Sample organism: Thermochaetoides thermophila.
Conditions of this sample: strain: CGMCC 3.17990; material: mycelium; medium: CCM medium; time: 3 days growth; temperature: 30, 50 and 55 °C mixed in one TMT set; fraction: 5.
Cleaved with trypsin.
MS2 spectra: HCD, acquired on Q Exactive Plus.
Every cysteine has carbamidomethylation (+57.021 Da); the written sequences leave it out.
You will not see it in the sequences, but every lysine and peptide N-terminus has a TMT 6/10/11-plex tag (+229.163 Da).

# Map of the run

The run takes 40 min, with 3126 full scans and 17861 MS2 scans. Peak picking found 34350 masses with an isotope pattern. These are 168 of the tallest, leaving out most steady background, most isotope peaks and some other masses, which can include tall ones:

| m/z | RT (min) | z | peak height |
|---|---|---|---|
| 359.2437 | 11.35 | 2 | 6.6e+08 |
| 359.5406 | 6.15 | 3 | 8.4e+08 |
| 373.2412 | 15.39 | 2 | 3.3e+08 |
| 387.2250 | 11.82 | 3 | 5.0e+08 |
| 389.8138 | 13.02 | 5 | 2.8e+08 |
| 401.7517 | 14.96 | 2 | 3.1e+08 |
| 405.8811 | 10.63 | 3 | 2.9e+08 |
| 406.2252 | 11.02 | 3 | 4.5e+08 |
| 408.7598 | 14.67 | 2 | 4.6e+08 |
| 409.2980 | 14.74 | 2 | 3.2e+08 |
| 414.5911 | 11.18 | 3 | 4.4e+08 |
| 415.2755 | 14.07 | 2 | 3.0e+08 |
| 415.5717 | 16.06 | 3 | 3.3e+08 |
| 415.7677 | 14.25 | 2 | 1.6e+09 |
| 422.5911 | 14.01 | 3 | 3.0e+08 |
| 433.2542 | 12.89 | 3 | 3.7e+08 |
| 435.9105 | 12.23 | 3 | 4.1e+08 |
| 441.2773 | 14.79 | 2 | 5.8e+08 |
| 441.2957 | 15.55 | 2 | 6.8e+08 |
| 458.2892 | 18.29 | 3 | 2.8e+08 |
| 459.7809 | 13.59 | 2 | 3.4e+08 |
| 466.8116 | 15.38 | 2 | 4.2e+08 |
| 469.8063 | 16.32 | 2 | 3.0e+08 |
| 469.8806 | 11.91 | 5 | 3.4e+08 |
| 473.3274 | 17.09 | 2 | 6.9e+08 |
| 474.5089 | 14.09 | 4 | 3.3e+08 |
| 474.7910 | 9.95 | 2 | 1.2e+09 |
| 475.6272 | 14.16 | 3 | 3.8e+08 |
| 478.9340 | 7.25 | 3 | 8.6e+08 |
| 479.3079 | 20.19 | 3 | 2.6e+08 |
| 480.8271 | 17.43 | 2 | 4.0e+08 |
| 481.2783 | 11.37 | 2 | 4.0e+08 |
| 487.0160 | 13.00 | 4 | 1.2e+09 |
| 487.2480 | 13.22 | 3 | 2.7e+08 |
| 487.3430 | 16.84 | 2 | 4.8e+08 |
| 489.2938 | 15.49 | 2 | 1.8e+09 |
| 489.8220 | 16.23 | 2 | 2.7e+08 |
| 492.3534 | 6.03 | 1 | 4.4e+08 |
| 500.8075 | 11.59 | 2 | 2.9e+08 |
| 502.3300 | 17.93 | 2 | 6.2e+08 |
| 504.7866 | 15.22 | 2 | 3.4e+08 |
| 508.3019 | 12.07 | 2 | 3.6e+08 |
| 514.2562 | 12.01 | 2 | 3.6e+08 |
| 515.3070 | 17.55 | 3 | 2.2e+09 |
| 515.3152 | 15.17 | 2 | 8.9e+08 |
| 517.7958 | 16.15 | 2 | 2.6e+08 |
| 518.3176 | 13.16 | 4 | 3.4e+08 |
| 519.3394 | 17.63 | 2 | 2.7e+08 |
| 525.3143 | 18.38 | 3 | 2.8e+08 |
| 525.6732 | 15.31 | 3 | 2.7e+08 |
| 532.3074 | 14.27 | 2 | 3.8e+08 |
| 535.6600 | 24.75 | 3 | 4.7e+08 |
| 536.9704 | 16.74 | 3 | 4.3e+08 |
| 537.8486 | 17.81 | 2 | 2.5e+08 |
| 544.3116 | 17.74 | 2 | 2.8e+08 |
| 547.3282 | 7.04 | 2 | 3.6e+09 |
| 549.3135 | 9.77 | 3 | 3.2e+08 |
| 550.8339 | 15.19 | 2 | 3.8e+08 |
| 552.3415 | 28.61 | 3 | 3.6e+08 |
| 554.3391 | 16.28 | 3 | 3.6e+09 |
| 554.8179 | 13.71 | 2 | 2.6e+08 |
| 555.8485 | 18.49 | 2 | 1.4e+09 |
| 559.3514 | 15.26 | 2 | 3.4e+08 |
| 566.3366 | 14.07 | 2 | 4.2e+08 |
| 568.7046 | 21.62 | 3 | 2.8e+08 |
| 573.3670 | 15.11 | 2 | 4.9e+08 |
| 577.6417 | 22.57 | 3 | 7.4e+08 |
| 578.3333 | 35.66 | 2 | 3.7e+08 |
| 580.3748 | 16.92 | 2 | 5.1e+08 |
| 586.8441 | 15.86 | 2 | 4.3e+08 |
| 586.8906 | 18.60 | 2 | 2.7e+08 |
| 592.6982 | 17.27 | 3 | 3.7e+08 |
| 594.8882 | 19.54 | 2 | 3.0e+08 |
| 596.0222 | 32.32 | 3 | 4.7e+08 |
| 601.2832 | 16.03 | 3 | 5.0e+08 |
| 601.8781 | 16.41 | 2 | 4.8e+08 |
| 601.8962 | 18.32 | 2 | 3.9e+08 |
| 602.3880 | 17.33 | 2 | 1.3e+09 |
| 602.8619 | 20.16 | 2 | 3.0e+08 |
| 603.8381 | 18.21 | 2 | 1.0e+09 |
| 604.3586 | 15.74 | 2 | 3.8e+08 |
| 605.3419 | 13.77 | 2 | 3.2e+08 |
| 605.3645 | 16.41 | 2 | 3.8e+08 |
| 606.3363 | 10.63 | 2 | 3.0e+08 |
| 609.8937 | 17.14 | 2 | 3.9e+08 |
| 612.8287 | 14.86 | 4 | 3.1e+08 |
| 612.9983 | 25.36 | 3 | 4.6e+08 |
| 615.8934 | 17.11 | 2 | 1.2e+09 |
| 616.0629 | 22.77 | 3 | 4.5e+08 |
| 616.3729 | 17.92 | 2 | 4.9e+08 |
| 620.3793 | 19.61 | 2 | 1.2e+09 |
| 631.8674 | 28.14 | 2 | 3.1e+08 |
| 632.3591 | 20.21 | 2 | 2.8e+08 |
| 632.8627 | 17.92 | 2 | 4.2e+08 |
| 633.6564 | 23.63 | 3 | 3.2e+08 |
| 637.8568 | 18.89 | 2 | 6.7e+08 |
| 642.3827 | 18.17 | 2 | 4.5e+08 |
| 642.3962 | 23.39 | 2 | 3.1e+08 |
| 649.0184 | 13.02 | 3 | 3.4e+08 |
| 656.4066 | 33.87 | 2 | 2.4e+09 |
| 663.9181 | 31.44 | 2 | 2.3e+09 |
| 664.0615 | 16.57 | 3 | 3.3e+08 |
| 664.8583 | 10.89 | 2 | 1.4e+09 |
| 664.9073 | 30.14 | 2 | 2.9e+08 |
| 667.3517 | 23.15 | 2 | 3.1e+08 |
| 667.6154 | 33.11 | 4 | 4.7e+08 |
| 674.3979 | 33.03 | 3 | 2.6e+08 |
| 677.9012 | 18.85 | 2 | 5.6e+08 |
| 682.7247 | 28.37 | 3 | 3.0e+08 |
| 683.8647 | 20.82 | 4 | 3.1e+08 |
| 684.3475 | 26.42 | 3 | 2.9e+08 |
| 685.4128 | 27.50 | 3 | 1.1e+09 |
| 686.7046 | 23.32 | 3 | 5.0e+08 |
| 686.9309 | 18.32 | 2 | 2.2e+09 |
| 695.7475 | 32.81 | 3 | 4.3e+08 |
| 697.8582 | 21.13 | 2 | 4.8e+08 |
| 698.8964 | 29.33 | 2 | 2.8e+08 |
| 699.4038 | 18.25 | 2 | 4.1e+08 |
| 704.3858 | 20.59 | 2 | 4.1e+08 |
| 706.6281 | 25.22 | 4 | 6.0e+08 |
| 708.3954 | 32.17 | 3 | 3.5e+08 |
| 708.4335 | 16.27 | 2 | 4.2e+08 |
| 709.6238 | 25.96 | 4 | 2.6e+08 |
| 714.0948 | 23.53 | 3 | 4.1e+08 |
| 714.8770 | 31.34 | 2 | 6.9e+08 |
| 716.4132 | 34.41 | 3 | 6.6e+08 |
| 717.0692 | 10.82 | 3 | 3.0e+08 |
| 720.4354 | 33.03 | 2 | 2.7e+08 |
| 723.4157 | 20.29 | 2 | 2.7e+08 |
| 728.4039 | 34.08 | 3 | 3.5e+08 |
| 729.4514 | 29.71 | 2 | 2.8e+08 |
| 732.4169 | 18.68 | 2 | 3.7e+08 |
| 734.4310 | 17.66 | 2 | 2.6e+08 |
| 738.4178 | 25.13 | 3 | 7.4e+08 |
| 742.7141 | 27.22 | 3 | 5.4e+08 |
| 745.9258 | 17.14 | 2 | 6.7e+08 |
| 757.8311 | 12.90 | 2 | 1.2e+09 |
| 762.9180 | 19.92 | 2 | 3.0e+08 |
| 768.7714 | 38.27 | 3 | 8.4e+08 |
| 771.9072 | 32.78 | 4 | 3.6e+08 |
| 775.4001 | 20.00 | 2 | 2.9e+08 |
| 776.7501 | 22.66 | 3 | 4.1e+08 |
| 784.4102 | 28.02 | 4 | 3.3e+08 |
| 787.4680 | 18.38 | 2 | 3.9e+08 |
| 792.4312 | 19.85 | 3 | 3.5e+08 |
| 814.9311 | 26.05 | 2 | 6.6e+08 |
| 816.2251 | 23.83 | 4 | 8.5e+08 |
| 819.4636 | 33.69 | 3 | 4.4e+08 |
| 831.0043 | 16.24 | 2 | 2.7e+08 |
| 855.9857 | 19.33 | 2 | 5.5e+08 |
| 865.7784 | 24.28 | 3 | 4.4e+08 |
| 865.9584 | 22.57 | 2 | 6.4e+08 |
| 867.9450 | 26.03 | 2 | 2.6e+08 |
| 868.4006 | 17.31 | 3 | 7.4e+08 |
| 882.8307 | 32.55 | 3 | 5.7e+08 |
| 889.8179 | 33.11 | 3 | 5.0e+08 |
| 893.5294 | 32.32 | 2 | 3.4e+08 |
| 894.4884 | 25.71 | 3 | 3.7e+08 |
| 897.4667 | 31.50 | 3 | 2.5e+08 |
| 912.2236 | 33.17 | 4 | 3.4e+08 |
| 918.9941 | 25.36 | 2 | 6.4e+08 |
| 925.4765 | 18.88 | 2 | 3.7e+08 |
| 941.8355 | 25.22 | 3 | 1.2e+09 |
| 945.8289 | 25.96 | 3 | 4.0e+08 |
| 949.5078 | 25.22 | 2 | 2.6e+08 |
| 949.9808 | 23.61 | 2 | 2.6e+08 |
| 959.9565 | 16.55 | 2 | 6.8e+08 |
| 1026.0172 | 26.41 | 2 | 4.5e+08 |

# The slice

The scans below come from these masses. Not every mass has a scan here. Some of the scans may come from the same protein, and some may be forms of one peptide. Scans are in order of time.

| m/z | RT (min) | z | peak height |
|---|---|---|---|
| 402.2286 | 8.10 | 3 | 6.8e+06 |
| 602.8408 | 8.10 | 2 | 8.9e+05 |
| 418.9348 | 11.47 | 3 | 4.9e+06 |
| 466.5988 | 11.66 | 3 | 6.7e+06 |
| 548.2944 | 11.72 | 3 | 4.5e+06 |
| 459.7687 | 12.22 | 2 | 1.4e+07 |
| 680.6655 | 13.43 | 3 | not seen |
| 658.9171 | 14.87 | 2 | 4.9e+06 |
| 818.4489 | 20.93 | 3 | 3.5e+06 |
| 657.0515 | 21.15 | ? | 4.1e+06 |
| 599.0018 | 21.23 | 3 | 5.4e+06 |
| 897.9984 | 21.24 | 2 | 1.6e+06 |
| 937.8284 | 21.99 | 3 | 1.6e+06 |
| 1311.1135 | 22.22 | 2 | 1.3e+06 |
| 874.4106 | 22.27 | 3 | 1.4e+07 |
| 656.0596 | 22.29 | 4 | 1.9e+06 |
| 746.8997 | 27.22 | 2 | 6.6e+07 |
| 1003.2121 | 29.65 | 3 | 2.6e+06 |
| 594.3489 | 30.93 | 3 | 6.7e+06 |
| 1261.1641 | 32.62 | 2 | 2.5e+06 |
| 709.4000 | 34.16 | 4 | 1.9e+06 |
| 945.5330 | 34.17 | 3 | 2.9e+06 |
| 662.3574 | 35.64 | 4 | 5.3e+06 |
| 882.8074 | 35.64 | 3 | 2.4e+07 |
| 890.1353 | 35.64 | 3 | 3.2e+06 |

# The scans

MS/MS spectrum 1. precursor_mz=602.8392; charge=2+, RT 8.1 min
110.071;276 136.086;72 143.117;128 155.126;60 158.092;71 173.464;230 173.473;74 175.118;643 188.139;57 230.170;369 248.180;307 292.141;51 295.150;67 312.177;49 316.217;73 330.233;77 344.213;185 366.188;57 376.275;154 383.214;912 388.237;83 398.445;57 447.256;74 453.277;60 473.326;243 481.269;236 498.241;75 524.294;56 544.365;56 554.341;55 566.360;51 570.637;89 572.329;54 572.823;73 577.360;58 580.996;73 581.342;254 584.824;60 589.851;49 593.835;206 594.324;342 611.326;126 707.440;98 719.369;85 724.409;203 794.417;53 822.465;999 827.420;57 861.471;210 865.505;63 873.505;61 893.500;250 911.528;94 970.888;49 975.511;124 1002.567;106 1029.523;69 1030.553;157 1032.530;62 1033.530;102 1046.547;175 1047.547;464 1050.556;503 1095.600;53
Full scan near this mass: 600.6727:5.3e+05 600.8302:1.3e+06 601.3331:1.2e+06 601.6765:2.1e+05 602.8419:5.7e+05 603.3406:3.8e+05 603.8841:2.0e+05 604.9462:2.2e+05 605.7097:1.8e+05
Peak annotations: y1 (175.118), y2 (312.177), y3 (383.214), y4 (498.241), y5 (611.326), y6 (724.409), y7 (861.471), b1 (344.213), b2 (481.269), b4 (707.440), b5 (822.465), b6 (893.500), b6^2 (447.256), b7 (1030.553), y1-17 (158.092), y2-17 (295.150), y3-17 (366.188), a1 (316.217), a2 (453.277), a3 (566.360), a6 (865.505), a7 (1002.567), precursor-18^2 (593.835), precursor-17^2 (594.324), immonium H (110.071), whole tag (230.170)
Possible sequences:
#1 NHLLDAHR 0.99
From: Putative GTPase-activating protein (CTHT_0014700, G0S1T0, Chaetomium thermophilum)

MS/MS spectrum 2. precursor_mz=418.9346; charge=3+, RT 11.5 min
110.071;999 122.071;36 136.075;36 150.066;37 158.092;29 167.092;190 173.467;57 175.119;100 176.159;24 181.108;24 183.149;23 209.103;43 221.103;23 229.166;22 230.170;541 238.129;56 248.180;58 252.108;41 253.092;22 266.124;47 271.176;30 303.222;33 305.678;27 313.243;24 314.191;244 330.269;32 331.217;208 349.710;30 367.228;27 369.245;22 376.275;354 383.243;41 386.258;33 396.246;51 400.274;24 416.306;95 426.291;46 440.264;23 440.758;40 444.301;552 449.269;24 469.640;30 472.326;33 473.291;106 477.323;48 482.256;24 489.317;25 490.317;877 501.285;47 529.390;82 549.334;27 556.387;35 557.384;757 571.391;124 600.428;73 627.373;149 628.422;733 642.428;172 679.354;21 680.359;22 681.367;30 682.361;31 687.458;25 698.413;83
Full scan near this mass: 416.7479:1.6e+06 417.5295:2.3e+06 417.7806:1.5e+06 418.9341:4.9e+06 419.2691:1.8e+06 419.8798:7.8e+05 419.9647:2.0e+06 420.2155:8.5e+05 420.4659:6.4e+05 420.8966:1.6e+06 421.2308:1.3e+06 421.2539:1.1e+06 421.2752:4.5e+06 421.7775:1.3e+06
Peak annotations: y1 (376.275), y2 (490.317), y3 (627.373), y3^2 (314.191), y4 (698.413), y4^2 (349.710), b1 (331.217), b2 (444.301), b3 (557.384), b4 (628.422), b5^2 (383.243), b6^2 (440.264), y2-17 (473.291), y3-17^2 (305.678), b2-18 (426.291), a1 (303.222), a2 (416.306), a3 (529.390), a4 (600.428), internal AH-28 (181.108), internal AH (209.103), internal HN (252.108), immonium H (110.071), whole tag (230.170)
Possible sequences:
#1 TILAHNK 0.99
From: F-box domain-containing protein (CTHT_0019790, G0S361, Chaetomium thermophilum)

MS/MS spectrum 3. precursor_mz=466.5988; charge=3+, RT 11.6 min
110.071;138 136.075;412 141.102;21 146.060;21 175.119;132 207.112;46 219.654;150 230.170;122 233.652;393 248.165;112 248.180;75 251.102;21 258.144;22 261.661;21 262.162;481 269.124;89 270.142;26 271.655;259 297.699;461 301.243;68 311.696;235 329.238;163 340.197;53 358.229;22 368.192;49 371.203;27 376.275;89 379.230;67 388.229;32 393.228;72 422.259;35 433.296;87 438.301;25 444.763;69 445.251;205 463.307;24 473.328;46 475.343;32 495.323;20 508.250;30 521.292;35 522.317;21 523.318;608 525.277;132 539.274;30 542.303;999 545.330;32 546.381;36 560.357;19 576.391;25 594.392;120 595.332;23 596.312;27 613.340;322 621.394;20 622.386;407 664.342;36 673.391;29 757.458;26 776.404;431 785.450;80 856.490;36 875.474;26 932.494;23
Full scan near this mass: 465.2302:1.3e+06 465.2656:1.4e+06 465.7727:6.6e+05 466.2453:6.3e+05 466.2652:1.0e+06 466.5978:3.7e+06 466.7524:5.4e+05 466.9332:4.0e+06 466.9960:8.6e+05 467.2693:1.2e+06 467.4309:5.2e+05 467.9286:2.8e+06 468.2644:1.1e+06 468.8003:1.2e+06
Peak annotations: y1 (175.119), y3 (388.229), y4 (445.251), y5 (542.303), y5^2 (271.655), y6 (613.340), y7 (776.404), y8 (875.474), y9 (932.494), b1 (329.238), b2^2 (233.652), b3 (523.318), b3^2 (262.162), b4 (622.386), b4^2 (311.696), b5 (785.450), b5^2 (393.228), b6 (856.490), y3-17 (371.203), y5-17 (525.277), y6-17 (596.312), a1 (301.243), a2 (438.301), a3 (495.323), a4 (594.392), a5 (757.458), internal PGN (269.124), internal PGNV (368.192), immonium H (110.071), immonium Y (136.075), whole tag (230.170)
Possible sequences:
#1 VHGVYAPGNVR 0.99
From: Fructose-bisphosphate aldolase (CTHT_0050360, G0SD09, Chaetomium thermophilum)

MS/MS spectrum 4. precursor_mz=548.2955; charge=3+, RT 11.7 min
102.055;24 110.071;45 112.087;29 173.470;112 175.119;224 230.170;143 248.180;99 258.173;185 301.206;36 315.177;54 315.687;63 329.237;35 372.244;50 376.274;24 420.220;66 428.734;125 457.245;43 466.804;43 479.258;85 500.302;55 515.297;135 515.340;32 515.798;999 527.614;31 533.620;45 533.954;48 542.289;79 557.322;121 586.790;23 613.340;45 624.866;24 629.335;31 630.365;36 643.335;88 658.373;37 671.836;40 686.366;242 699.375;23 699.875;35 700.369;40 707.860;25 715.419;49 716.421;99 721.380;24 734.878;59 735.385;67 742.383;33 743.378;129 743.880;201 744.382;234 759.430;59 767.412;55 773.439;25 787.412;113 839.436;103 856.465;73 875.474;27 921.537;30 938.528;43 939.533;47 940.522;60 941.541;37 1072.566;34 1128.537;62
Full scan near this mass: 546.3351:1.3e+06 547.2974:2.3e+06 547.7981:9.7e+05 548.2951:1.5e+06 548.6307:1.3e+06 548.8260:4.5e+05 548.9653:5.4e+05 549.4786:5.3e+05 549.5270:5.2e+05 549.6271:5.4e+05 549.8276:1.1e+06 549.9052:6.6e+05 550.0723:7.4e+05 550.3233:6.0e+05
Peak annotations: y1 (175.119), y4 (515.340), y4^2 (258.173), y5 (630.365), y5^2 (315.687), y7 (856.465), y7^2 (428.734), y8^2 (479.258), y12^2 (671.836), b1 (301.206), b2 (372.244), b3 (500.302), b4 (557.322), b5 (686.366), b6 (787.412), b9 (1128.537), b12^2 (734.878), y5-17 (613.340), y6-17 (742.383), y7-17 (839.436), y7-17^2 (420.220), a5 (658.373), precursor-18^3 (542.289), immonium E (102.055), immonium R-17 (112.087), whole tag (230.170), b12^2 13C (735.385)
Possible sequences:
#1 AAQGETPEDALRR 0.99
From: Adenylate cyclase (CTHT_0056850, G0SCD7, Chaetomium thermophilum)

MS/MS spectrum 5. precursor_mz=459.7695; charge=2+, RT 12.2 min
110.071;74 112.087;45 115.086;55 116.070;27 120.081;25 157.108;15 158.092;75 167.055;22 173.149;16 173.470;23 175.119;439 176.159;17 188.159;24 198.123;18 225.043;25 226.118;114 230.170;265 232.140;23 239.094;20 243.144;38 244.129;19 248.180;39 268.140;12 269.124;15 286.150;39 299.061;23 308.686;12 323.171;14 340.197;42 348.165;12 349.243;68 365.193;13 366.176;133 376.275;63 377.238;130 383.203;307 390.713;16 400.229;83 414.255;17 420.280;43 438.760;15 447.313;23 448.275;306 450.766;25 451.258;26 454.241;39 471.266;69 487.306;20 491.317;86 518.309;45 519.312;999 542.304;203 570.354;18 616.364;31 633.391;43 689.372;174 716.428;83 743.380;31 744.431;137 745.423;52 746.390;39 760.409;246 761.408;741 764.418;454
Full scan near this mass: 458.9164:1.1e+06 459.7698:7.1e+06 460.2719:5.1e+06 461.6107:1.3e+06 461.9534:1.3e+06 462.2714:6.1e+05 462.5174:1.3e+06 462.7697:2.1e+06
Peak annotations: y1 (175.119), y2 (232.140), y5 (487.306), b4 (616.364), b6 (744.431), y1-18 (157.108), y1-17 (158.092), y3-17 (286.150), a6 (716.428), precursor-18^2 (450.766), precursor-17^2 (451.258), immonium R-17 (112.087), whole tag (230.170)
Possible sequences:
#1 AMALAGR 0.90
From: UDP-N-acetylglucosamine transporter-like protein (CTHT_0003210, G0RZJ8, Chaetomium thermophilum)

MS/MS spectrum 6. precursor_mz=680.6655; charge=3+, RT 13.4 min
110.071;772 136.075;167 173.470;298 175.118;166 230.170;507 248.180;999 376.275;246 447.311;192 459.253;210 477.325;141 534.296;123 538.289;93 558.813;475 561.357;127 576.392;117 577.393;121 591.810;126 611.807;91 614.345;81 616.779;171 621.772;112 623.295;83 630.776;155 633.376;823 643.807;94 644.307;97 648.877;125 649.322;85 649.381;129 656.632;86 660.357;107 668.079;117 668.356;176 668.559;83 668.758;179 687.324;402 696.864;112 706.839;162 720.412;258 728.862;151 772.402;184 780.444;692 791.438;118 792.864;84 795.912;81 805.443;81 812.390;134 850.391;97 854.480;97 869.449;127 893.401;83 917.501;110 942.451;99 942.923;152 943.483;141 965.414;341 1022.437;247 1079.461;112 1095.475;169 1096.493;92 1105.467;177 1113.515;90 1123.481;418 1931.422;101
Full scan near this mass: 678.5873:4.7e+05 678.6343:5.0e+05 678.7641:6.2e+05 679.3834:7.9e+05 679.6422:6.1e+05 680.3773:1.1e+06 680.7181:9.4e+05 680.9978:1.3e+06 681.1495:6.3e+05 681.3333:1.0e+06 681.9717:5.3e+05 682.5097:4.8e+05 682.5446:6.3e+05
Peak annotations: y1 (376.275), y2 (447.311), y4 (633.376), y5 (780.444), y6 (917.501), y6^2 (459.253), y8^2 (538.289), b7 (687.324), b8 (850.391), b9 (965.414), b10 (1022.437), b11 (1123.481), b12^2 (630.776), b11-18 (1105.467), b12-18^2 (621.772), immonium H (110.071), immonium Y (136.075), whole tag (230.170)
Possible sequences:
#1 GGGGGGDYDGTHFGEAK 0.99
From: Mitochondrial import inner membrane translocase subunit TIM50 (CTHT_0063440, G0SEE3, Chaetomium thermophilum)

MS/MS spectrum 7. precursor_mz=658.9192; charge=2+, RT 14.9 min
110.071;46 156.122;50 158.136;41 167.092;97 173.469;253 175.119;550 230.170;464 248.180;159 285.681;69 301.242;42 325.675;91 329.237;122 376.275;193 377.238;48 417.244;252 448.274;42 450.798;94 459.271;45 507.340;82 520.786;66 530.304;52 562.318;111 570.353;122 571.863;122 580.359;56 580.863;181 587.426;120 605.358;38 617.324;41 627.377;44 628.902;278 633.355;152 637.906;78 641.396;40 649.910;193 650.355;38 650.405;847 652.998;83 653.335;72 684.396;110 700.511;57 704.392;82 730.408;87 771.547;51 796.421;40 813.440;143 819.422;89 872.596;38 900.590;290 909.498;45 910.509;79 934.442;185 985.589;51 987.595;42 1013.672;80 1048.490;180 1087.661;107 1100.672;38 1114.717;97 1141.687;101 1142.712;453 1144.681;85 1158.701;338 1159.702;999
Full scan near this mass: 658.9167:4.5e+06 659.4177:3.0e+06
Peak annotations: y1 (175.119), y3 (417.244), y5 (617.324), y6 (730.408), b1 (587.426), b2 (700.511), b3 (771.547), b4 (900.590), b4^2 (450.798), b5 (1013.672), b5^2 (507.340), b6 (1142.712), b6^2 (571.863), a4 (872.596), a6 (1114.717), precursor-18^2 (649.910), precursor-17^2 (650.405), whole tag (230.170)
Possible sequences:
#1 KLAELER 0.80
From: Hsp90 chaperone protein kinase-targeting subunit (CTHT_0026190, G0S6B8, Chaetomium thermophilum), if the peptide is right

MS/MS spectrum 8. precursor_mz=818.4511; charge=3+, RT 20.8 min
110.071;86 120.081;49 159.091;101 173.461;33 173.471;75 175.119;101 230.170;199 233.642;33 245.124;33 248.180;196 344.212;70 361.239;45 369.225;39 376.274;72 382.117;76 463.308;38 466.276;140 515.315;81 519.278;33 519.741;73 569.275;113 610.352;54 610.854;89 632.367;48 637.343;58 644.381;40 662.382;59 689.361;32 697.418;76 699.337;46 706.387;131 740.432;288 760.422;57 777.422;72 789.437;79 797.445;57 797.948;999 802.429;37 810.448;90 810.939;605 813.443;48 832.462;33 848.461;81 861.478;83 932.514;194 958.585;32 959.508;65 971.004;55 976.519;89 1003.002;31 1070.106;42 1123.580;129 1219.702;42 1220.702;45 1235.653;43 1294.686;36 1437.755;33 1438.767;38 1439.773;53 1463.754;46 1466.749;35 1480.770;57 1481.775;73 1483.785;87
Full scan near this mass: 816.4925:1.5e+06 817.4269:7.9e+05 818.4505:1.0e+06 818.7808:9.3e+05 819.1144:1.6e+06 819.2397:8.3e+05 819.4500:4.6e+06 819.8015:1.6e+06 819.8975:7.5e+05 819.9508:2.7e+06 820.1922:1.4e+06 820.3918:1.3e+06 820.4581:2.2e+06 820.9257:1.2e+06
Peak annotations: y1 (376.274), y2 (463.308), y4 (697.418), y9 (1219.702), y9^2 (610.352), b3 (519.278), b4 (632.367), b5 (760.422), b7 (959.508), b6-18 (813.443), immonium H (110.071), immonium F (120.081), whole tag (230.170), y9 13C (1220.702)
Possible sequences:
#1 GTMIQAQFQPPITNPHSK 0.90
From: F-box domain-containing protein (CTHT_0006740, G0RYH8, Chaetomium thermophilum)

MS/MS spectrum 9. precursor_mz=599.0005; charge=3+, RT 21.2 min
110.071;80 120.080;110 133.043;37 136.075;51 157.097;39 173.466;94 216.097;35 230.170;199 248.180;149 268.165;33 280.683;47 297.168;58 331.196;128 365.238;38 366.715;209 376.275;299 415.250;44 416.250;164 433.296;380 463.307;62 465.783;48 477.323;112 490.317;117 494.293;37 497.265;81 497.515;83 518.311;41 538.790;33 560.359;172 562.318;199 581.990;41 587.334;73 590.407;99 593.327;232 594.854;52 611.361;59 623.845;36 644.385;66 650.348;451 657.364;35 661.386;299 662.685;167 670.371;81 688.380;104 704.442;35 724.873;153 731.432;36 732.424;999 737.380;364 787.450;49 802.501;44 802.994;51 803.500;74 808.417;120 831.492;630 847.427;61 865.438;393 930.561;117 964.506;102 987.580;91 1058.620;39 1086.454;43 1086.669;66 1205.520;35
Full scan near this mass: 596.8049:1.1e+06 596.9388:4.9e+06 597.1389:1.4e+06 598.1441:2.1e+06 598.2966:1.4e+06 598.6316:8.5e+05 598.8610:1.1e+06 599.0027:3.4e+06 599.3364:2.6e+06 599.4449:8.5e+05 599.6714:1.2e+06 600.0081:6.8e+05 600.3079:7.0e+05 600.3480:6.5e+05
Peak annotations: y1 (376.275), y2 (433.296), y3 (593.327), y3^2 (297.168), y4 (650.348), y5 (737.380), y6 (808.417), y7 (865.438), y8 (964.506), b2 (415.250), b3 (562.318), b4 (661.386), b5 (732.424), b6 (831.492), b7 (930.561), b8 (987.580), b9 (1058.620), y7-18 (847.427), a6 (803.500), internal VG (157.097), internal GAS (216.097), immonium F (120.080), immonium C(cam) (133.043), whole tag (230.170)
Possible sequences:
#1 GQFVAVVGASGCGK 0.99
From: Uncharacterized protein (CTHT_0072760, G0SG01, Chaetomium thermophilum)

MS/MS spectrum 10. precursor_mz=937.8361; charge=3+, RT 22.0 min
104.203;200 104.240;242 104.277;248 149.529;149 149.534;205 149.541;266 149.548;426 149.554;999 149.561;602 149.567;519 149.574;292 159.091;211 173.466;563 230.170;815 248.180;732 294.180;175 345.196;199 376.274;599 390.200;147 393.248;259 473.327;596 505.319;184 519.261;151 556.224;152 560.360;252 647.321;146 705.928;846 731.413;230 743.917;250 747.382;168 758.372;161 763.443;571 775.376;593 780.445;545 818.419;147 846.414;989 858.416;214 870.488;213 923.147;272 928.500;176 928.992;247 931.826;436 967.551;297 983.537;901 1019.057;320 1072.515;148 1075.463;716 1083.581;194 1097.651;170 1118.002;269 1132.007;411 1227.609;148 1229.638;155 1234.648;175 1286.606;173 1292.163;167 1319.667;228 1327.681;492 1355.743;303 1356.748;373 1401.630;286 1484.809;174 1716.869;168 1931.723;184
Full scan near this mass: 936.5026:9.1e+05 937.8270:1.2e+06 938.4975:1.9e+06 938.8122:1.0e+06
Peak annotations: y1 (376.274), y2 (505.319), y4 (731.413), y7 (1097.651), y10^2 (705.928), y11^2 (763.443), y13^2 (870.488), y15^2 (983.537), y16^2 (1019.057), b1 (345.196), b4 (647.321), b5 (775.376), b6 (846.414), b8 (1072.515), b10 (1286.606), b11 (1401.630), a5 (747.382), a6 (818.419), precursor-18^3 (931.826), internal PEVDD (556.224), whole tag (230.170)
Possible sequences:
#1 DNSTQAPEVDDITVLPRPEEK 0.90
From: Adenylate cyclase (CTHT_0056850, G0SCD7, Chaetomium thermophilum)

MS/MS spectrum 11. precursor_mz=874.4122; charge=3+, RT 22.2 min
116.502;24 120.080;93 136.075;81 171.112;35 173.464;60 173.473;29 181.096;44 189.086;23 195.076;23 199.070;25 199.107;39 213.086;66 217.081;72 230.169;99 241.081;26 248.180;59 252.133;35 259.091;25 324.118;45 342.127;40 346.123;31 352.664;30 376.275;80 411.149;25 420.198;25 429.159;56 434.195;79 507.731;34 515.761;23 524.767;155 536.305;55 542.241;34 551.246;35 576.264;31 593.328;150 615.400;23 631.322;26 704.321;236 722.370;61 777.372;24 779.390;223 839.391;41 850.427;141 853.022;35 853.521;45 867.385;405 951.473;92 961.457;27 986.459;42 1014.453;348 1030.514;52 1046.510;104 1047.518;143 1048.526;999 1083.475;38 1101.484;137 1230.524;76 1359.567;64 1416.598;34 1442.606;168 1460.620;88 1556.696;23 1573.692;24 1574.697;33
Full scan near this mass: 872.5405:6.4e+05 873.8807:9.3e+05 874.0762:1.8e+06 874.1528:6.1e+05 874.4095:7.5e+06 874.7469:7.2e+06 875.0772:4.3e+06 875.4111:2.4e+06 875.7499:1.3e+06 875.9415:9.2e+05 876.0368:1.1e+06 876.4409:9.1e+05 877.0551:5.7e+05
Peak annotations: y1 (376.275), y2 (536.305), y3 (593.328), y4 (722.370), y5 (779.390), y6 (850.427), y7 (951.473), y8 (1048.526), y8^2 (524.767), b3 (576.264), b4 (704.321), b5 (867.385), b6 (1014.453), b7 (1101.484), b8 (1230.524), b9 (1359.567), b10 (1460.620), b11 (1573.692), y8-18 (1030.514), y8-18^2 (515.761), b7-18 (1083.475), b10-18 (1442.606), a5 (839.391), a6 (986.459), internal PT-28 (171.112), internal PT-18 (181.096), internal SE-28 (189.086), internal SE-18 (199.070), internal PT (199.107), internal SE (217.081), internal EE-18 (241.081), internal EE (259.091), internal SEE (346.123), immonium F (120.080), immonium Y (136.075), whole tag (230.169), b11 13C (1574.697)
Possible sequences:
#1 GECQYFSEETIPTAGEGCK 0.99
From: Mitochondrial genome maintenance protein MGM101 (CTHT_0044670, G0S960, Chaetomium thermophilum)

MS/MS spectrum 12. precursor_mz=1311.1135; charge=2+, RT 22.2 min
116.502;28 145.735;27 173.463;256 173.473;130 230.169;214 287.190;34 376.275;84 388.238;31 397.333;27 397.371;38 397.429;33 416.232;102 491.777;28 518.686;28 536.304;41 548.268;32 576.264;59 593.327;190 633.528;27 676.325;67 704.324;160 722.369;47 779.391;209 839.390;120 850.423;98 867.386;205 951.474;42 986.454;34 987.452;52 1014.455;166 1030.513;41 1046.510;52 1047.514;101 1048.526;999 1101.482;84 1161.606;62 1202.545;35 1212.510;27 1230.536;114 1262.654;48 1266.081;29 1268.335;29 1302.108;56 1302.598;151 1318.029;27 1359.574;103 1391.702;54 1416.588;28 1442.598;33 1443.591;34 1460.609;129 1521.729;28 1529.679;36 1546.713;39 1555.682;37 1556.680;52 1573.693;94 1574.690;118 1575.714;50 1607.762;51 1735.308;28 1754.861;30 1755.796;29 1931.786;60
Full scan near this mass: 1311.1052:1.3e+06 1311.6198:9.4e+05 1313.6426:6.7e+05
Same neutral mass as scan 11, at another charge and at about the same time. Recurring here: scan 11's y1, y2, y3, y4, y5, y6, y7 and y8.
Peak annotations: y1 (376.275), y2 (536.304), y3 (593.327), y4 (722.369), y5 (779.391), y6 (850.423), y7 (951.474), y8 (1048.526), y9 (1161.606), y10 (1262.654), y11 (1391.702), y13 (1607.762), y14 (1754.861), b1 (287.190), b2 (416.232), b3 (576.264), b4 (704.324), b5 (867.386), b6 (1014.455), b7 (1101.482), b8 (1230.536), b9 (1359.574), b10 (1460.609), b11 (1573.693), y8-18 (1030.513), b8-18 (1212.510), b10-18 (1442.598), b10-17 (1443.591), b11-18 (1555.682), b11-17 (1556.680), a2 (388.238), a3 (548.268), a4 (676.325), a5 (839.390), a6 (986.454), precursor-18^2 (1302.108), precursor-17^2 (1302.598), whole tag (230.169), b11 13C (1574.690)
Possible sequences:
#1 GECQYFSEETIPTAGEGCK 0.99
From: Mitochondrial genome maintenance protein MGM101 (CTHT_0044670, G0S960, Chaetomium thermophilum)

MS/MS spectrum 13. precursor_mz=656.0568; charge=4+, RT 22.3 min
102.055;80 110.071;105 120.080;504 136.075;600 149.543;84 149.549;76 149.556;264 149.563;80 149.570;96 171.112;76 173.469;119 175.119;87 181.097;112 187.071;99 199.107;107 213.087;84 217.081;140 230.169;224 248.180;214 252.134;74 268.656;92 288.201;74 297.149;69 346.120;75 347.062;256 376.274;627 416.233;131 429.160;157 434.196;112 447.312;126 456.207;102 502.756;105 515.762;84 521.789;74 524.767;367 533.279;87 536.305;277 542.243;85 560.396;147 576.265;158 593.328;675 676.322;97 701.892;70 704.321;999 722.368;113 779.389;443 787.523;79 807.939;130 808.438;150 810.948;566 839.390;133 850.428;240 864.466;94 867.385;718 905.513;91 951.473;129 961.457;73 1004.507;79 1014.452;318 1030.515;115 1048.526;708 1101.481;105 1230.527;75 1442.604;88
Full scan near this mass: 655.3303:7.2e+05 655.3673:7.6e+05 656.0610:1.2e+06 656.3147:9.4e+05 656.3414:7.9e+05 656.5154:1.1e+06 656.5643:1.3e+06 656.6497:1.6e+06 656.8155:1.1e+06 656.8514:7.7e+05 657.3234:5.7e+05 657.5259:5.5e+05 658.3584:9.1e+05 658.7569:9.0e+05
The same neutral mass as scan 12, in a different charge state and at about the same time. The peaks in common include scan 12's y1, y2, y3, y4, y5, y6, y7 and y8.
Peak annotations: y1 (376.274), y2 (536.305), y2^2 (268.656), y3 (593.328), y4 (722.368), y5 (779.389), y6 (850.428), y7 (951.473), y8 (1048.526), y8^2 (524.767), b2 (416.233), b3 (576.265), b4 (704.321), b5 (867.385), b6 (1014.452), b7 (1101.481), b8 (1230.527), y8-18 (1030.515), y8-18^2 (515.762), b10-18 (1442.604), a4 (676.322), a5 (839.390), internal PT-28 (171.112), internal PT-18 (181.097), internal GE (187.071), internal PT (199.107), internal SE (217.081), internal PTAGE (456.207), immonium E (102.055), immonium F (120.080), immonium Y (136.075), whole tag (230.169)
Possible sequences:
#1 GECQYFSEETIPTAGEGCK 0.90
From: Mitochondrial genome maintenance protein MGM101 (CTHT_0044670, G0S960, Chaetomium thermophilum)

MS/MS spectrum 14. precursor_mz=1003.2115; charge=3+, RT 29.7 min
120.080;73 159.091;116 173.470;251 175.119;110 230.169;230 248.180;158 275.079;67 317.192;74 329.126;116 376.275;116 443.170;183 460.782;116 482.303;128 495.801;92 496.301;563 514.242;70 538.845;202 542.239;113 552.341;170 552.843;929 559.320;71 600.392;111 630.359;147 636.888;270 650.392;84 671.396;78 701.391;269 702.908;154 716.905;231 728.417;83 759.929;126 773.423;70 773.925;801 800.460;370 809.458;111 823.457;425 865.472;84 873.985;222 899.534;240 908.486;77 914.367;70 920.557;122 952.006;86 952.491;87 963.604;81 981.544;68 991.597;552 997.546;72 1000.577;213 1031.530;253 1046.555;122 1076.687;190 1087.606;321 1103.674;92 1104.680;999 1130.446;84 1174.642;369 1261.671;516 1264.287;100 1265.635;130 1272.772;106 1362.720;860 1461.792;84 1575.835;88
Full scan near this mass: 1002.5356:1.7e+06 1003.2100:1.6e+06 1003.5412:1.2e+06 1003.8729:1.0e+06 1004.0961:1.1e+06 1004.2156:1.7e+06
Peak annotations: y1 (175.119), y3 (317.192), y5 (559.320), y6 (630.359), y7 (701.391), y8 (800.460), y9 (899.534), y10 (1000.577), y11 (1087.606), y12 (1174.642), y13 (1261.671), y14 (1362.720), y15 (1461.792), y16 (1575.835), b4 (920.557), b4^2 (460.782), b5 (991.597), b5^2 (496.301), b6 (1104.680), b6^2 (552.843), b8 (1272.772), b8^2 (636.888), b9^2 (716.905), b10^2 (773.925), b11^2 (823.457), b12^2 (873.985), b12-17^2 (865.472), b13-18^2 (908.486), b14-18^2 (952.006), a5 (963.604), a6 (1076.687), precursor-17^3 (997.546), internal CN (275.079), internal PAC (329.126), internal PACN (443.170), internal PACNV (542.239), immonium F (120.080), whole tag (230.169)
Possible sequences:
#1 EKGFAIPACNVTSSSTVVAALEAAR 0.99
From: Fructose-bisphosphate aldolase (CTHT_0050360, G0SD09, Chaetomium thermophilum)

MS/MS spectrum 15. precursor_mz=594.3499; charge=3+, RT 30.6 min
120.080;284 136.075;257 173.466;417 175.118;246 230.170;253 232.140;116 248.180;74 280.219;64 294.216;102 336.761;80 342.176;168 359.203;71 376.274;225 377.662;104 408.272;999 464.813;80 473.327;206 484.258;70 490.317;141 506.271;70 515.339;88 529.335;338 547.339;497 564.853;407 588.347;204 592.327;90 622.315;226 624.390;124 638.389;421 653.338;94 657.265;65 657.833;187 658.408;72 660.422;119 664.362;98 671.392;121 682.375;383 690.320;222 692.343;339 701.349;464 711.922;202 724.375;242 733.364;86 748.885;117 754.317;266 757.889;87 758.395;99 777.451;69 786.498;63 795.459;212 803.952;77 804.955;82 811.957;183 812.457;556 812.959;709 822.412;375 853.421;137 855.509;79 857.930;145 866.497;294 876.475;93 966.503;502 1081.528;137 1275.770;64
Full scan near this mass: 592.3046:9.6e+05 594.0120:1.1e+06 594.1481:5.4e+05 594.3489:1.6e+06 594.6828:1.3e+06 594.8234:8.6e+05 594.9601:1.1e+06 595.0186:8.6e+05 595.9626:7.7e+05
Peak annotations: y1 (175.118), y3 (359.203), y4 (506.271), y5 (653.338), y6 (724.375), y7 (853.421), y8 (966.503), y9 (1081.528), b1^2 (294.216), b3^2 (408.272), b4^2 (464.813), b5^2 (529.335), b6^2 (564.853), b7 (1275.770), b7^2 (638.389), b8^2 (711.922), y3-17 (342.176), precursor-18^3 (588.347), immonium F (120.080), whole tag (230.170)
Possible sequences:
#1 KIDIEAFFPSR 0.99
From: serine--tRNA ligase (CTHT_0007410, G0RYP4, Chaetomium thermophilum)

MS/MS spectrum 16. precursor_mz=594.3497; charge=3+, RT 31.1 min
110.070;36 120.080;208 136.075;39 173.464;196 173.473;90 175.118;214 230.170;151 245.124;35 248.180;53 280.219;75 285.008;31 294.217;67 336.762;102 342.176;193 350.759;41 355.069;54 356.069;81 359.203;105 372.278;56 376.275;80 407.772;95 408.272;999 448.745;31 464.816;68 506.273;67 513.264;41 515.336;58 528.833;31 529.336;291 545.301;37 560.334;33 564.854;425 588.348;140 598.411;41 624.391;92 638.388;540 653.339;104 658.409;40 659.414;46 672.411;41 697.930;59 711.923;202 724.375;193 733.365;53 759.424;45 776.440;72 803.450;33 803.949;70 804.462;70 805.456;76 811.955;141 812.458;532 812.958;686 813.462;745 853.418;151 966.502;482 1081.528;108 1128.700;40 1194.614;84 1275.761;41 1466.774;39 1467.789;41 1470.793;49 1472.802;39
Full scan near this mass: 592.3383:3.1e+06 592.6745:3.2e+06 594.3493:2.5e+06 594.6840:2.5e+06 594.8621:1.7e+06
The same precursor as scan 15. The peaks in common include scan 15's y1, y3, y4, y5, y6, y7, y8 and y9.
Peak annotations: y1 (175.118), y3 (359.203), y4 (506.273), y5 (653.339), y6 (724.375), y7 (853.418), y8 (966.502), y9 (1081.528), y10 (1194.614), b1^2 (294.217), b2^2 (350.759), b3^2 (408.272), b4^2 (464.816), b5^2 (529.336), b6 (1128.700), b6^2 (564.854), b7 (1275.761), b7^2 (638.388), b8^2 (711.923), y2-17 (245.124), y3-17 (342.176), precursor-18^3 (588.348), immonium F (120.080), whole tag (230.170)
Possible sequences:
#1 KIDIEAFFPSR 0.99
From: serine--tRNA ligase (CTHT_0007410, G0RYP4, Chaetomium thermophilum)

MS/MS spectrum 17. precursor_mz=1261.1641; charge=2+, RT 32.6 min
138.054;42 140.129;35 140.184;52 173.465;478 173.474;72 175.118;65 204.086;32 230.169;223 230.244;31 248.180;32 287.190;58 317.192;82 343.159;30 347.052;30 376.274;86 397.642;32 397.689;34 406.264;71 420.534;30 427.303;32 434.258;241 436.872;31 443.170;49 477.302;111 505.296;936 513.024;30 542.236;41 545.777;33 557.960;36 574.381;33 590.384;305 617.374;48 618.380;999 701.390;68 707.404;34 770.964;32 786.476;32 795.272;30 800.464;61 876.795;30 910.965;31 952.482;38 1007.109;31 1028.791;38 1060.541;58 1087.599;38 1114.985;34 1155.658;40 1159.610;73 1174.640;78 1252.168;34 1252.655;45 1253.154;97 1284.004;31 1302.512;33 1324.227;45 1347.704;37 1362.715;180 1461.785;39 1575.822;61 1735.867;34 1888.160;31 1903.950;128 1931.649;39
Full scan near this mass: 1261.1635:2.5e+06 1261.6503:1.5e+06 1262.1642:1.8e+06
Relative to scan 14, the neutral mass is about 486.30 Da lighter. The peaks in common include that scan's y3, y7, y8, y11, y12, y14, y15 and y16. Shifted by that mass: that scan's b4 to 434.258 (b2 here), b5 to 505.296 (b3 here), b6 to 618.380 (b4 here), b8 to 786.476 (b6 here).
Peak annotations: y1 (175.118), y3 (317.192), y7 (701.390), y8 (800.464), y11 (1087.599), y12 (1174.640), y14 (1362.715), y15 (1461.785), y16 (1575.822), y17 (1735.867), y19 (1903.950), y19^2 (952.482), b1 (287.190), b2 (434.258), b3 (505.296), b4 (618.380), b6 (786.476), b8 (1060.541), b9 (1159.610), b11 (1347.704), a2 (406.264), a3 (477.302), a4 (590.384), precursor-18^2 (1252.168), precursor-17^2 (1252.655), internal PACN (443.170), internal PACNV (542.236), whole tag (230.169), precursor-17^2 13C (1253.154)
Possible sequences:
#1 GFAIPACNVTSSSTVVAALEAAR 0.99
From: Fructose-bisphosphate aldolase (CTHT_0050360, G0SD09, Chaetomium thermophilum)

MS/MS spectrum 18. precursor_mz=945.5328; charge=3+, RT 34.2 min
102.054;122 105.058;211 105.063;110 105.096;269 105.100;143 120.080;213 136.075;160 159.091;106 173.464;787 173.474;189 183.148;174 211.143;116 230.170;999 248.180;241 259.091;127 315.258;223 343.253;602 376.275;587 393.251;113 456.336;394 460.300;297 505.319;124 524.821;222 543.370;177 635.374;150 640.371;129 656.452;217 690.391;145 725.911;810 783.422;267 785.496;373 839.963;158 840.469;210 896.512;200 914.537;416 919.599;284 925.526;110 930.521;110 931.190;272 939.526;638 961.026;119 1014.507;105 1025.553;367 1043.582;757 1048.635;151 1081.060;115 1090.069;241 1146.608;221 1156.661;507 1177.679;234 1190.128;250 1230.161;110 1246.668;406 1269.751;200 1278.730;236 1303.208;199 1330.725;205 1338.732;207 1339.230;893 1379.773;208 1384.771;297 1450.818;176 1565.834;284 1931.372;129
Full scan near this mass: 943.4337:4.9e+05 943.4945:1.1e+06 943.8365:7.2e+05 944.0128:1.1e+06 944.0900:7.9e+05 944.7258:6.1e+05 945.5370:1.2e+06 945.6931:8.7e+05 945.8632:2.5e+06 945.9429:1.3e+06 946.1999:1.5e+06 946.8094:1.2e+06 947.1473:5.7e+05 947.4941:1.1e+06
Peak annotations: y1 (376.275), y2 (505.319), y4 (919.599), y4^2 (460.300), y5 (1048.635), y5^2 (524.821), y6 (1177.679), y7 (1278.730), y8 (1379.773), y8^2 (690.391), y9 (1450.818), y9^2 (725.911), y10 (1565.834), y10^2 (783.422), y11^2 (839.963), y12^2 (896.512), y13^2 (961.026), y14^2 (1025.553), y15^2 (1090.069), y16^2 (1146.608), y17^2 (1190.128), y18^2 (1246.668), b1 (343.253), b2 (456.336), b3 (543.370), b4 (656.452), b5 (785.496), b6 (914.537), b7 (1043.582), b8 (1156.661), b9 (1269.751), b10 (1384.771), b18^2 (1230.161), y15-18^2 (1081.060), a1 (315.258), precursor-18^3 (939.526), internal EE (259.091), immonium E (102.054), whole tag (230.170), y11^2 13C (840.469)
Possible sequences:
#1 ILSLEEELIDATTEEGKEK 0.99
From: Hsp90 chaperone protein kinase-targeting subunit (CTHT_0026190, G0S6B8, Chaetomium thermophilum)

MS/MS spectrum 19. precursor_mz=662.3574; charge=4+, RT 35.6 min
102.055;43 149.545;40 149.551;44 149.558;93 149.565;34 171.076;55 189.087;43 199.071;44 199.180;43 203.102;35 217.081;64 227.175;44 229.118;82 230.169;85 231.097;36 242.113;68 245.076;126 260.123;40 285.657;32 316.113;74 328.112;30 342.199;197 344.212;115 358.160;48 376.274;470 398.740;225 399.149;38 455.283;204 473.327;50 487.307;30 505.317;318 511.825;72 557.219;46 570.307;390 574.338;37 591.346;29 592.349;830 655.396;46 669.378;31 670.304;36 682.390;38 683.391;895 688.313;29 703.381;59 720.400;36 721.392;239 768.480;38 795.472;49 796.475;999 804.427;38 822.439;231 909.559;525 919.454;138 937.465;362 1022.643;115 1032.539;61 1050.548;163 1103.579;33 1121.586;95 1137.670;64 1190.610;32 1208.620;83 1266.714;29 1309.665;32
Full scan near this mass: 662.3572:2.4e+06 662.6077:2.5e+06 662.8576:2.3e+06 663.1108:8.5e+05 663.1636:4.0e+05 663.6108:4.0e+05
Peak annotations: y1 (376.274), y2 (505.317), y3 (592.349), y4 (721.392), y5 (822.439), y6 (937.465), y7 (1050.548), y8 (1121.586), y9 (1208.620), y10 (1309.665), y18^2 (1103.579), b1 (344.212), b3 (570.307), b4 (683.391), b5 (796.475), b6 (909.559), b7 (1022.643), b8 (1137.670), b9 (1266.714), y2-18 (487.307), y3-18 (574.338), y4-18 (703.381), y5-18 (804.427), y6-18 (919.454), y7-18 (1032.539), y9-18 (1190.610), a4 (655.396), a5 (768.480), internal TS-18 (171.076), internal TS (189.087), internal DT-18 (199.071), internal IL-28 (199.180), internal TE-28 (203.102), internal DT (217.081), internal IL (227.175), internal LD (229.118), internal TE (231.097), internal ATS-18 (242.113), internal DE (245.076), internal ATS (260.123), internal DEA (316.113), internal LLD (342.199), internal LDE (358.160), internal LLLD (455.283), immonium E (102.055), whole tag (230.169)
Possible sequences:
#1 NPEILLLDEATSALDTESEK 0.99
From: Uncharacterized protein (CTHT_0072760, G0SG01, Chaetomium thermophilum)

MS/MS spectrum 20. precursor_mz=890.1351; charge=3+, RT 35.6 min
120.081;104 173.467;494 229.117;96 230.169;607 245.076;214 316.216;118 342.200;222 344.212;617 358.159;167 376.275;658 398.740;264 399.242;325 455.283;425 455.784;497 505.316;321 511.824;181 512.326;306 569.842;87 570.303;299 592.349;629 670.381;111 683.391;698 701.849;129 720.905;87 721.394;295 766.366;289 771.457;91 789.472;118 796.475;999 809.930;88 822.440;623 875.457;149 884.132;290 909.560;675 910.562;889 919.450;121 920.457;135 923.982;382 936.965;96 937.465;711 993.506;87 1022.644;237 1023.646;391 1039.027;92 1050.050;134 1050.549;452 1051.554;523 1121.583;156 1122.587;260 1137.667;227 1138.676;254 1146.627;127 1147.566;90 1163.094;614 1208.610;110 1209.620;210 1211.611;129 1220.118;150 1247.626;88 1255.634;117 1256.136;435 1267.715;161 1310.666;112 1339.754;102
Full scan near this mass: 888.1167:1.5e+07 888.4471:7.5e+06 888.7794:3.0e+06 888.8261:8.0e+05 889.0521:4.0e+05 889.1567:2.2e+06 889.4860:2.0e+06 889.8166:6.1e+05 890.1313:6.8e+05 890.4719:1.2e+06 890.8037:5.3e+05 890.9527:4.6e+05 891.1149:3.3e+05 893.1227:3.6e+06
Against scan 19, this peptide measures about 21.98 Da heavier. The peaks in common include that scan's y2, y3, y4, y5, y6, y7, y8 and y9.
Peak annotations: y1 (376.275), y2 (505.316), y3 (592.349), y4 (721.394), y5 (822.440), y6 (937.465), y7 (1050.549), y8 (1121.583), y9 (1208.610), y12^2 (766.366), y15^2 (936.965), y16^2 (993.506), y17^2 (1050.050), y19^2 (1163.094), b1 (344.212), b3 (570.303), b4 (683.391), b5 (796.475), b6 (909.560), b7 (1022.644), b8 (1137.667), y6-18 (919.450), a1 (316.216), precursor-18^3 (884.132), internal LD (229.117), internal LLD (342.200), internal LLLD (455.283), whole tag (230.169), y6-18 13C (920.457), y7 13C (1051.554), b8 13C (1138.676)
Possible sequences:
#1 NPEILLLDEATSALDTESEK and a sodium ion in place of a proton (+21.982 Da), position not fixed by the fragments 0.90
From: Uncharacterized protein (CTHT_0072760, G0SG01, Chaetomium thermophilum)

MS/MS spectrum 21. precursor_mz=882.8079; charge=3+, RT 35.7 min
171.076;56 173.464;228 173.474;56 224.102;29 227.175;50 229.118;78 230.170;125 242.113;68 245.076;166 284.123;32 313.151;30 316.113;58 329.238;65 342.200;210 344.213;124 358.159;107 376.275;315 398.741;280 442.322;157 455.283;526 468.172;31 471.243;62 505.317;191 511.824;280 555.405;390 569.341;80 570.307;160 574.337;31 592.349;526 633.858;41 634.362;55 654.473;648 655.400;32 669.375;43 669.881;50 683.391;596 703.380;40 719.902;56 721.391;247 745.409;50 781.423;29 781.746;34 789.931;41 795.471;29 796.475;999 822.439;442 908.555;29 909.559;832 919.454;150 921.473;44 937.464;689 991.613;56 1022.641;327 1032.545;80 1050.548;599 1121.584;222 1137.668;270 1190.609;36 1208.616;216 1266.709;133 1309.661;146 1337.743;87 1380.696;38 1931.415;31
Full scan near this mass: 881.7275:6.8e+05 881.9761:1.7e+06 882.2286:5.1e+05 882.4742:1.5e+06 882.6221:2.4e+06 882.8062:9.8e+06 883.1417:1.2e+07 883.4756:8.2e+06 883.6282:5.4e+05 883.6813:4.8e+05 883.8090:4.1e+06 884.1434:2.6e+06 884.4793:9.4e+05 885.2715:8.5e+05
Same neutral mass as scan 19, at another charge and at about the same time. Shared peaks include that scan's y3, y4, y5, y6, y7, y8, y9 and y10.
Peak annotations: y1 (376.275), y2 (505.317), y3 (592.349), y4 (721.391), y5 (822.439), y6 (937.464), y7 (1050.548), y8 (1121.584), y9 (1208.616), y10 (1309.661), y11 (1380.696), b1 (344.213), b3 (570.307), b4 (683.391), b5 (796.475), b6 (909.559), b7 (1022.641), b8 (1137.668), b9 (1266.709), b10 (1337.743), y3-18 (574.337), y4-18 (703.380), y6-18 (919.454), y7-18 (1032.545), y9-18 (1190.609), a4 (655.400), internal IL (227.175), internal LD (229.118), internal DE (245.076), internal DEA (316.113), internal LLD (342.200), internal LDE (358.159), internal LLLD (455.283), internal LLDE (471.243), whole tag (230.170)
Possible sequences:
#1 NPEILLLDEATSALDTESEK 0.99
From: Uncharacterized protein (CTHT_0072760, G0SG01, Chaetomium thermophilum)

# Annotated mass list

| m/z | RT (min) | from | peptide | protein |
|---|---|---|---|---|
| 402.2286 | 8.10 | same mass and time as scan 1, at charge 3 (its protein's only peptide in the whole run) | NHLLDAHR | Putative GTPase-activating protein (G0S1T0) (rests on one peptide) |
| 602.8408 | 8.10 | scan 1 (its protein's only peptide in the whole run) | NHLLDAHR | Putative GTPase-activating protein (G0S1T0) (rests on one peptide) |
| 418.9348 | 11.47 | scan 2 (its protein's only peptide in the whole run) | TILAHNK | F-box domain-containing protein (G0S361) (rests on one peptide) |
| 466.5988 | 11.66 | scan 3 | VHGVYAPGNVR | Fructose-bisphosphate aldolase (G0SD09) |
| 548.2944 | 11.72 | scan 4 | AAQGETPEDALRR | Adenylate cyclase (G0SCD7) |
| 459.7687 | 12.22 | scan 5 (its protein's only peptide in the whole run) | AMALAGR | UDP-N-acetylglucosamine transporter-like protein (G0RZJ8) (rests on one peptide) |
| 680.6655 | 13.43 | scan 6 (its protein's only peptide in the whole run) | GGGGGGDYDGTHFGEAK | Mitochondrial import inner membrane translocase subunit TIM50 (G0SEE3) (rests on one peptide) |
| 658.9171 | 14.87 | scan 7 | KLAELER (uncertain) | Hsp90 chaperone protein kinase-targeting subunit (G0S6B8), if the peptide is right |
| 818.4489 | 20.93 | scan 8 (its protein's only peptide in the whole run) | GTMIQAQFQPPITNPHSK | F-box domain-containing protein (G0RYH8) (rests on one peptide) |
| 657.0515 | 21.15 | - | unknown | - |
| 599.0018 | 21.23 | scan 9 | GQFVAVVGASGCGK | Uncharacterized protein (G0SG01) |
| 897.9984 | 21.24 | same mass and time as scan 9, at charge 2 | GQFVAVVGASGCGK | Uncharacterized protein (G0SG01) |
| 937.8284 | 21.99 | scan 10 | DNSTQAPEVDDITVLPRPEEK | Adenylate cyclase (G0SCD7) |
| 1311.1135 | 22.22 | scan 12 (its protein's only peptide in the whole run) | GECQYFSEETIPTAGEGCK | Mitochondrial genome maintenance protein MGM101 (G0S960) (rests on one peptide) |
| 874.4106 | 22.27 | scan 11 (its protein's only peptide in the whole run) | GECQYFSEETIPTAGEGCK | Mitochondrial genome maintenance protein MGM101 (G0S960) (rests on one peptide) |
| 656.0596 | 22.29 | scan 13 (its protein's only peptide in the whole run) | GECQYFSEETIPTAGEGCK | Mitochondrial genome maintenance protein MGM101 (G0S960) (rests on one peptide) |
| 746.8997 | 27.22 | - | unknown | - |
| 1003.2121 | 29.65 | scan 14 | EKGFAIPACNVTSSSTVVAALEAAR | Fructose-bisphosphate aldolase (G0SD09) |
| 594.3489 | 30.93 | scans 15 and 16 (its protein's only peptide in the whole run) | KIDIEAFFPSR | serine--tRNA ligase (G0RYP4) (rests on one peptide) |
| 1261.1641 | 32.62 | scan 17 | GFAIPACNVTSSSTVVAALEAAR | Fructose-bisphosphate aldolase (G0SD09) |
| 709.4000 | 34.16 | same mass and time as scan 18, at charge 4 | ILSLEEELIDATTEEGKEK | Hsp90 chaperone protein kinase-targeting subunit (G0S6B8) |
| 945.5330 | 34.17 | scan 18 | ILSLEEELIDATTEEGKEK | Hsp90 chaperone protein kinase-targeting subunit (G0S6B8) |
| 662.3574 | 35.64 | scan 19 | NPEILLLDEATSALDTESEK | Uncharacterized protein (G0SG01) |
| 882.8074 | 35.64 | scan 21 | NPEILLLDEATSALDTESEK | Uncharacterized protein (G0SG01) |
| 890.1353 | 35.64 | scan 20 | NPEILLLDEATSALDTESEK, carrying a sodium ion in place of a proton (+21.982 Da) at an undetermined site | Uncharacterized protein (G0SG01) |

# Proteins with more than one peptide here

- Scans 3, 14 and 17: 3 peptides of Fructose-bisphosphate aldolase (CTHT_0050360, G0SD09, Chaetomium thermophilum). These scans cover residues 28-52 and 208-218 of its 337 residues.
- Scans 4 and 10: 2 peptides of Adenylate cyclase (CTHT_0056850, G0SCD7, Chaetomium thermophilum). These scans cover residues 638-658 and 1527-1539 of its 2211 residues.
- Scans 9, 19, 20 and 21: 2 peptides of Uncharacterized protein (CTHT_0072760, G0SG01, Chaetomium thermophilum). These scans cover residues 1048-1061 and 1183-1202 of its 1269 residues.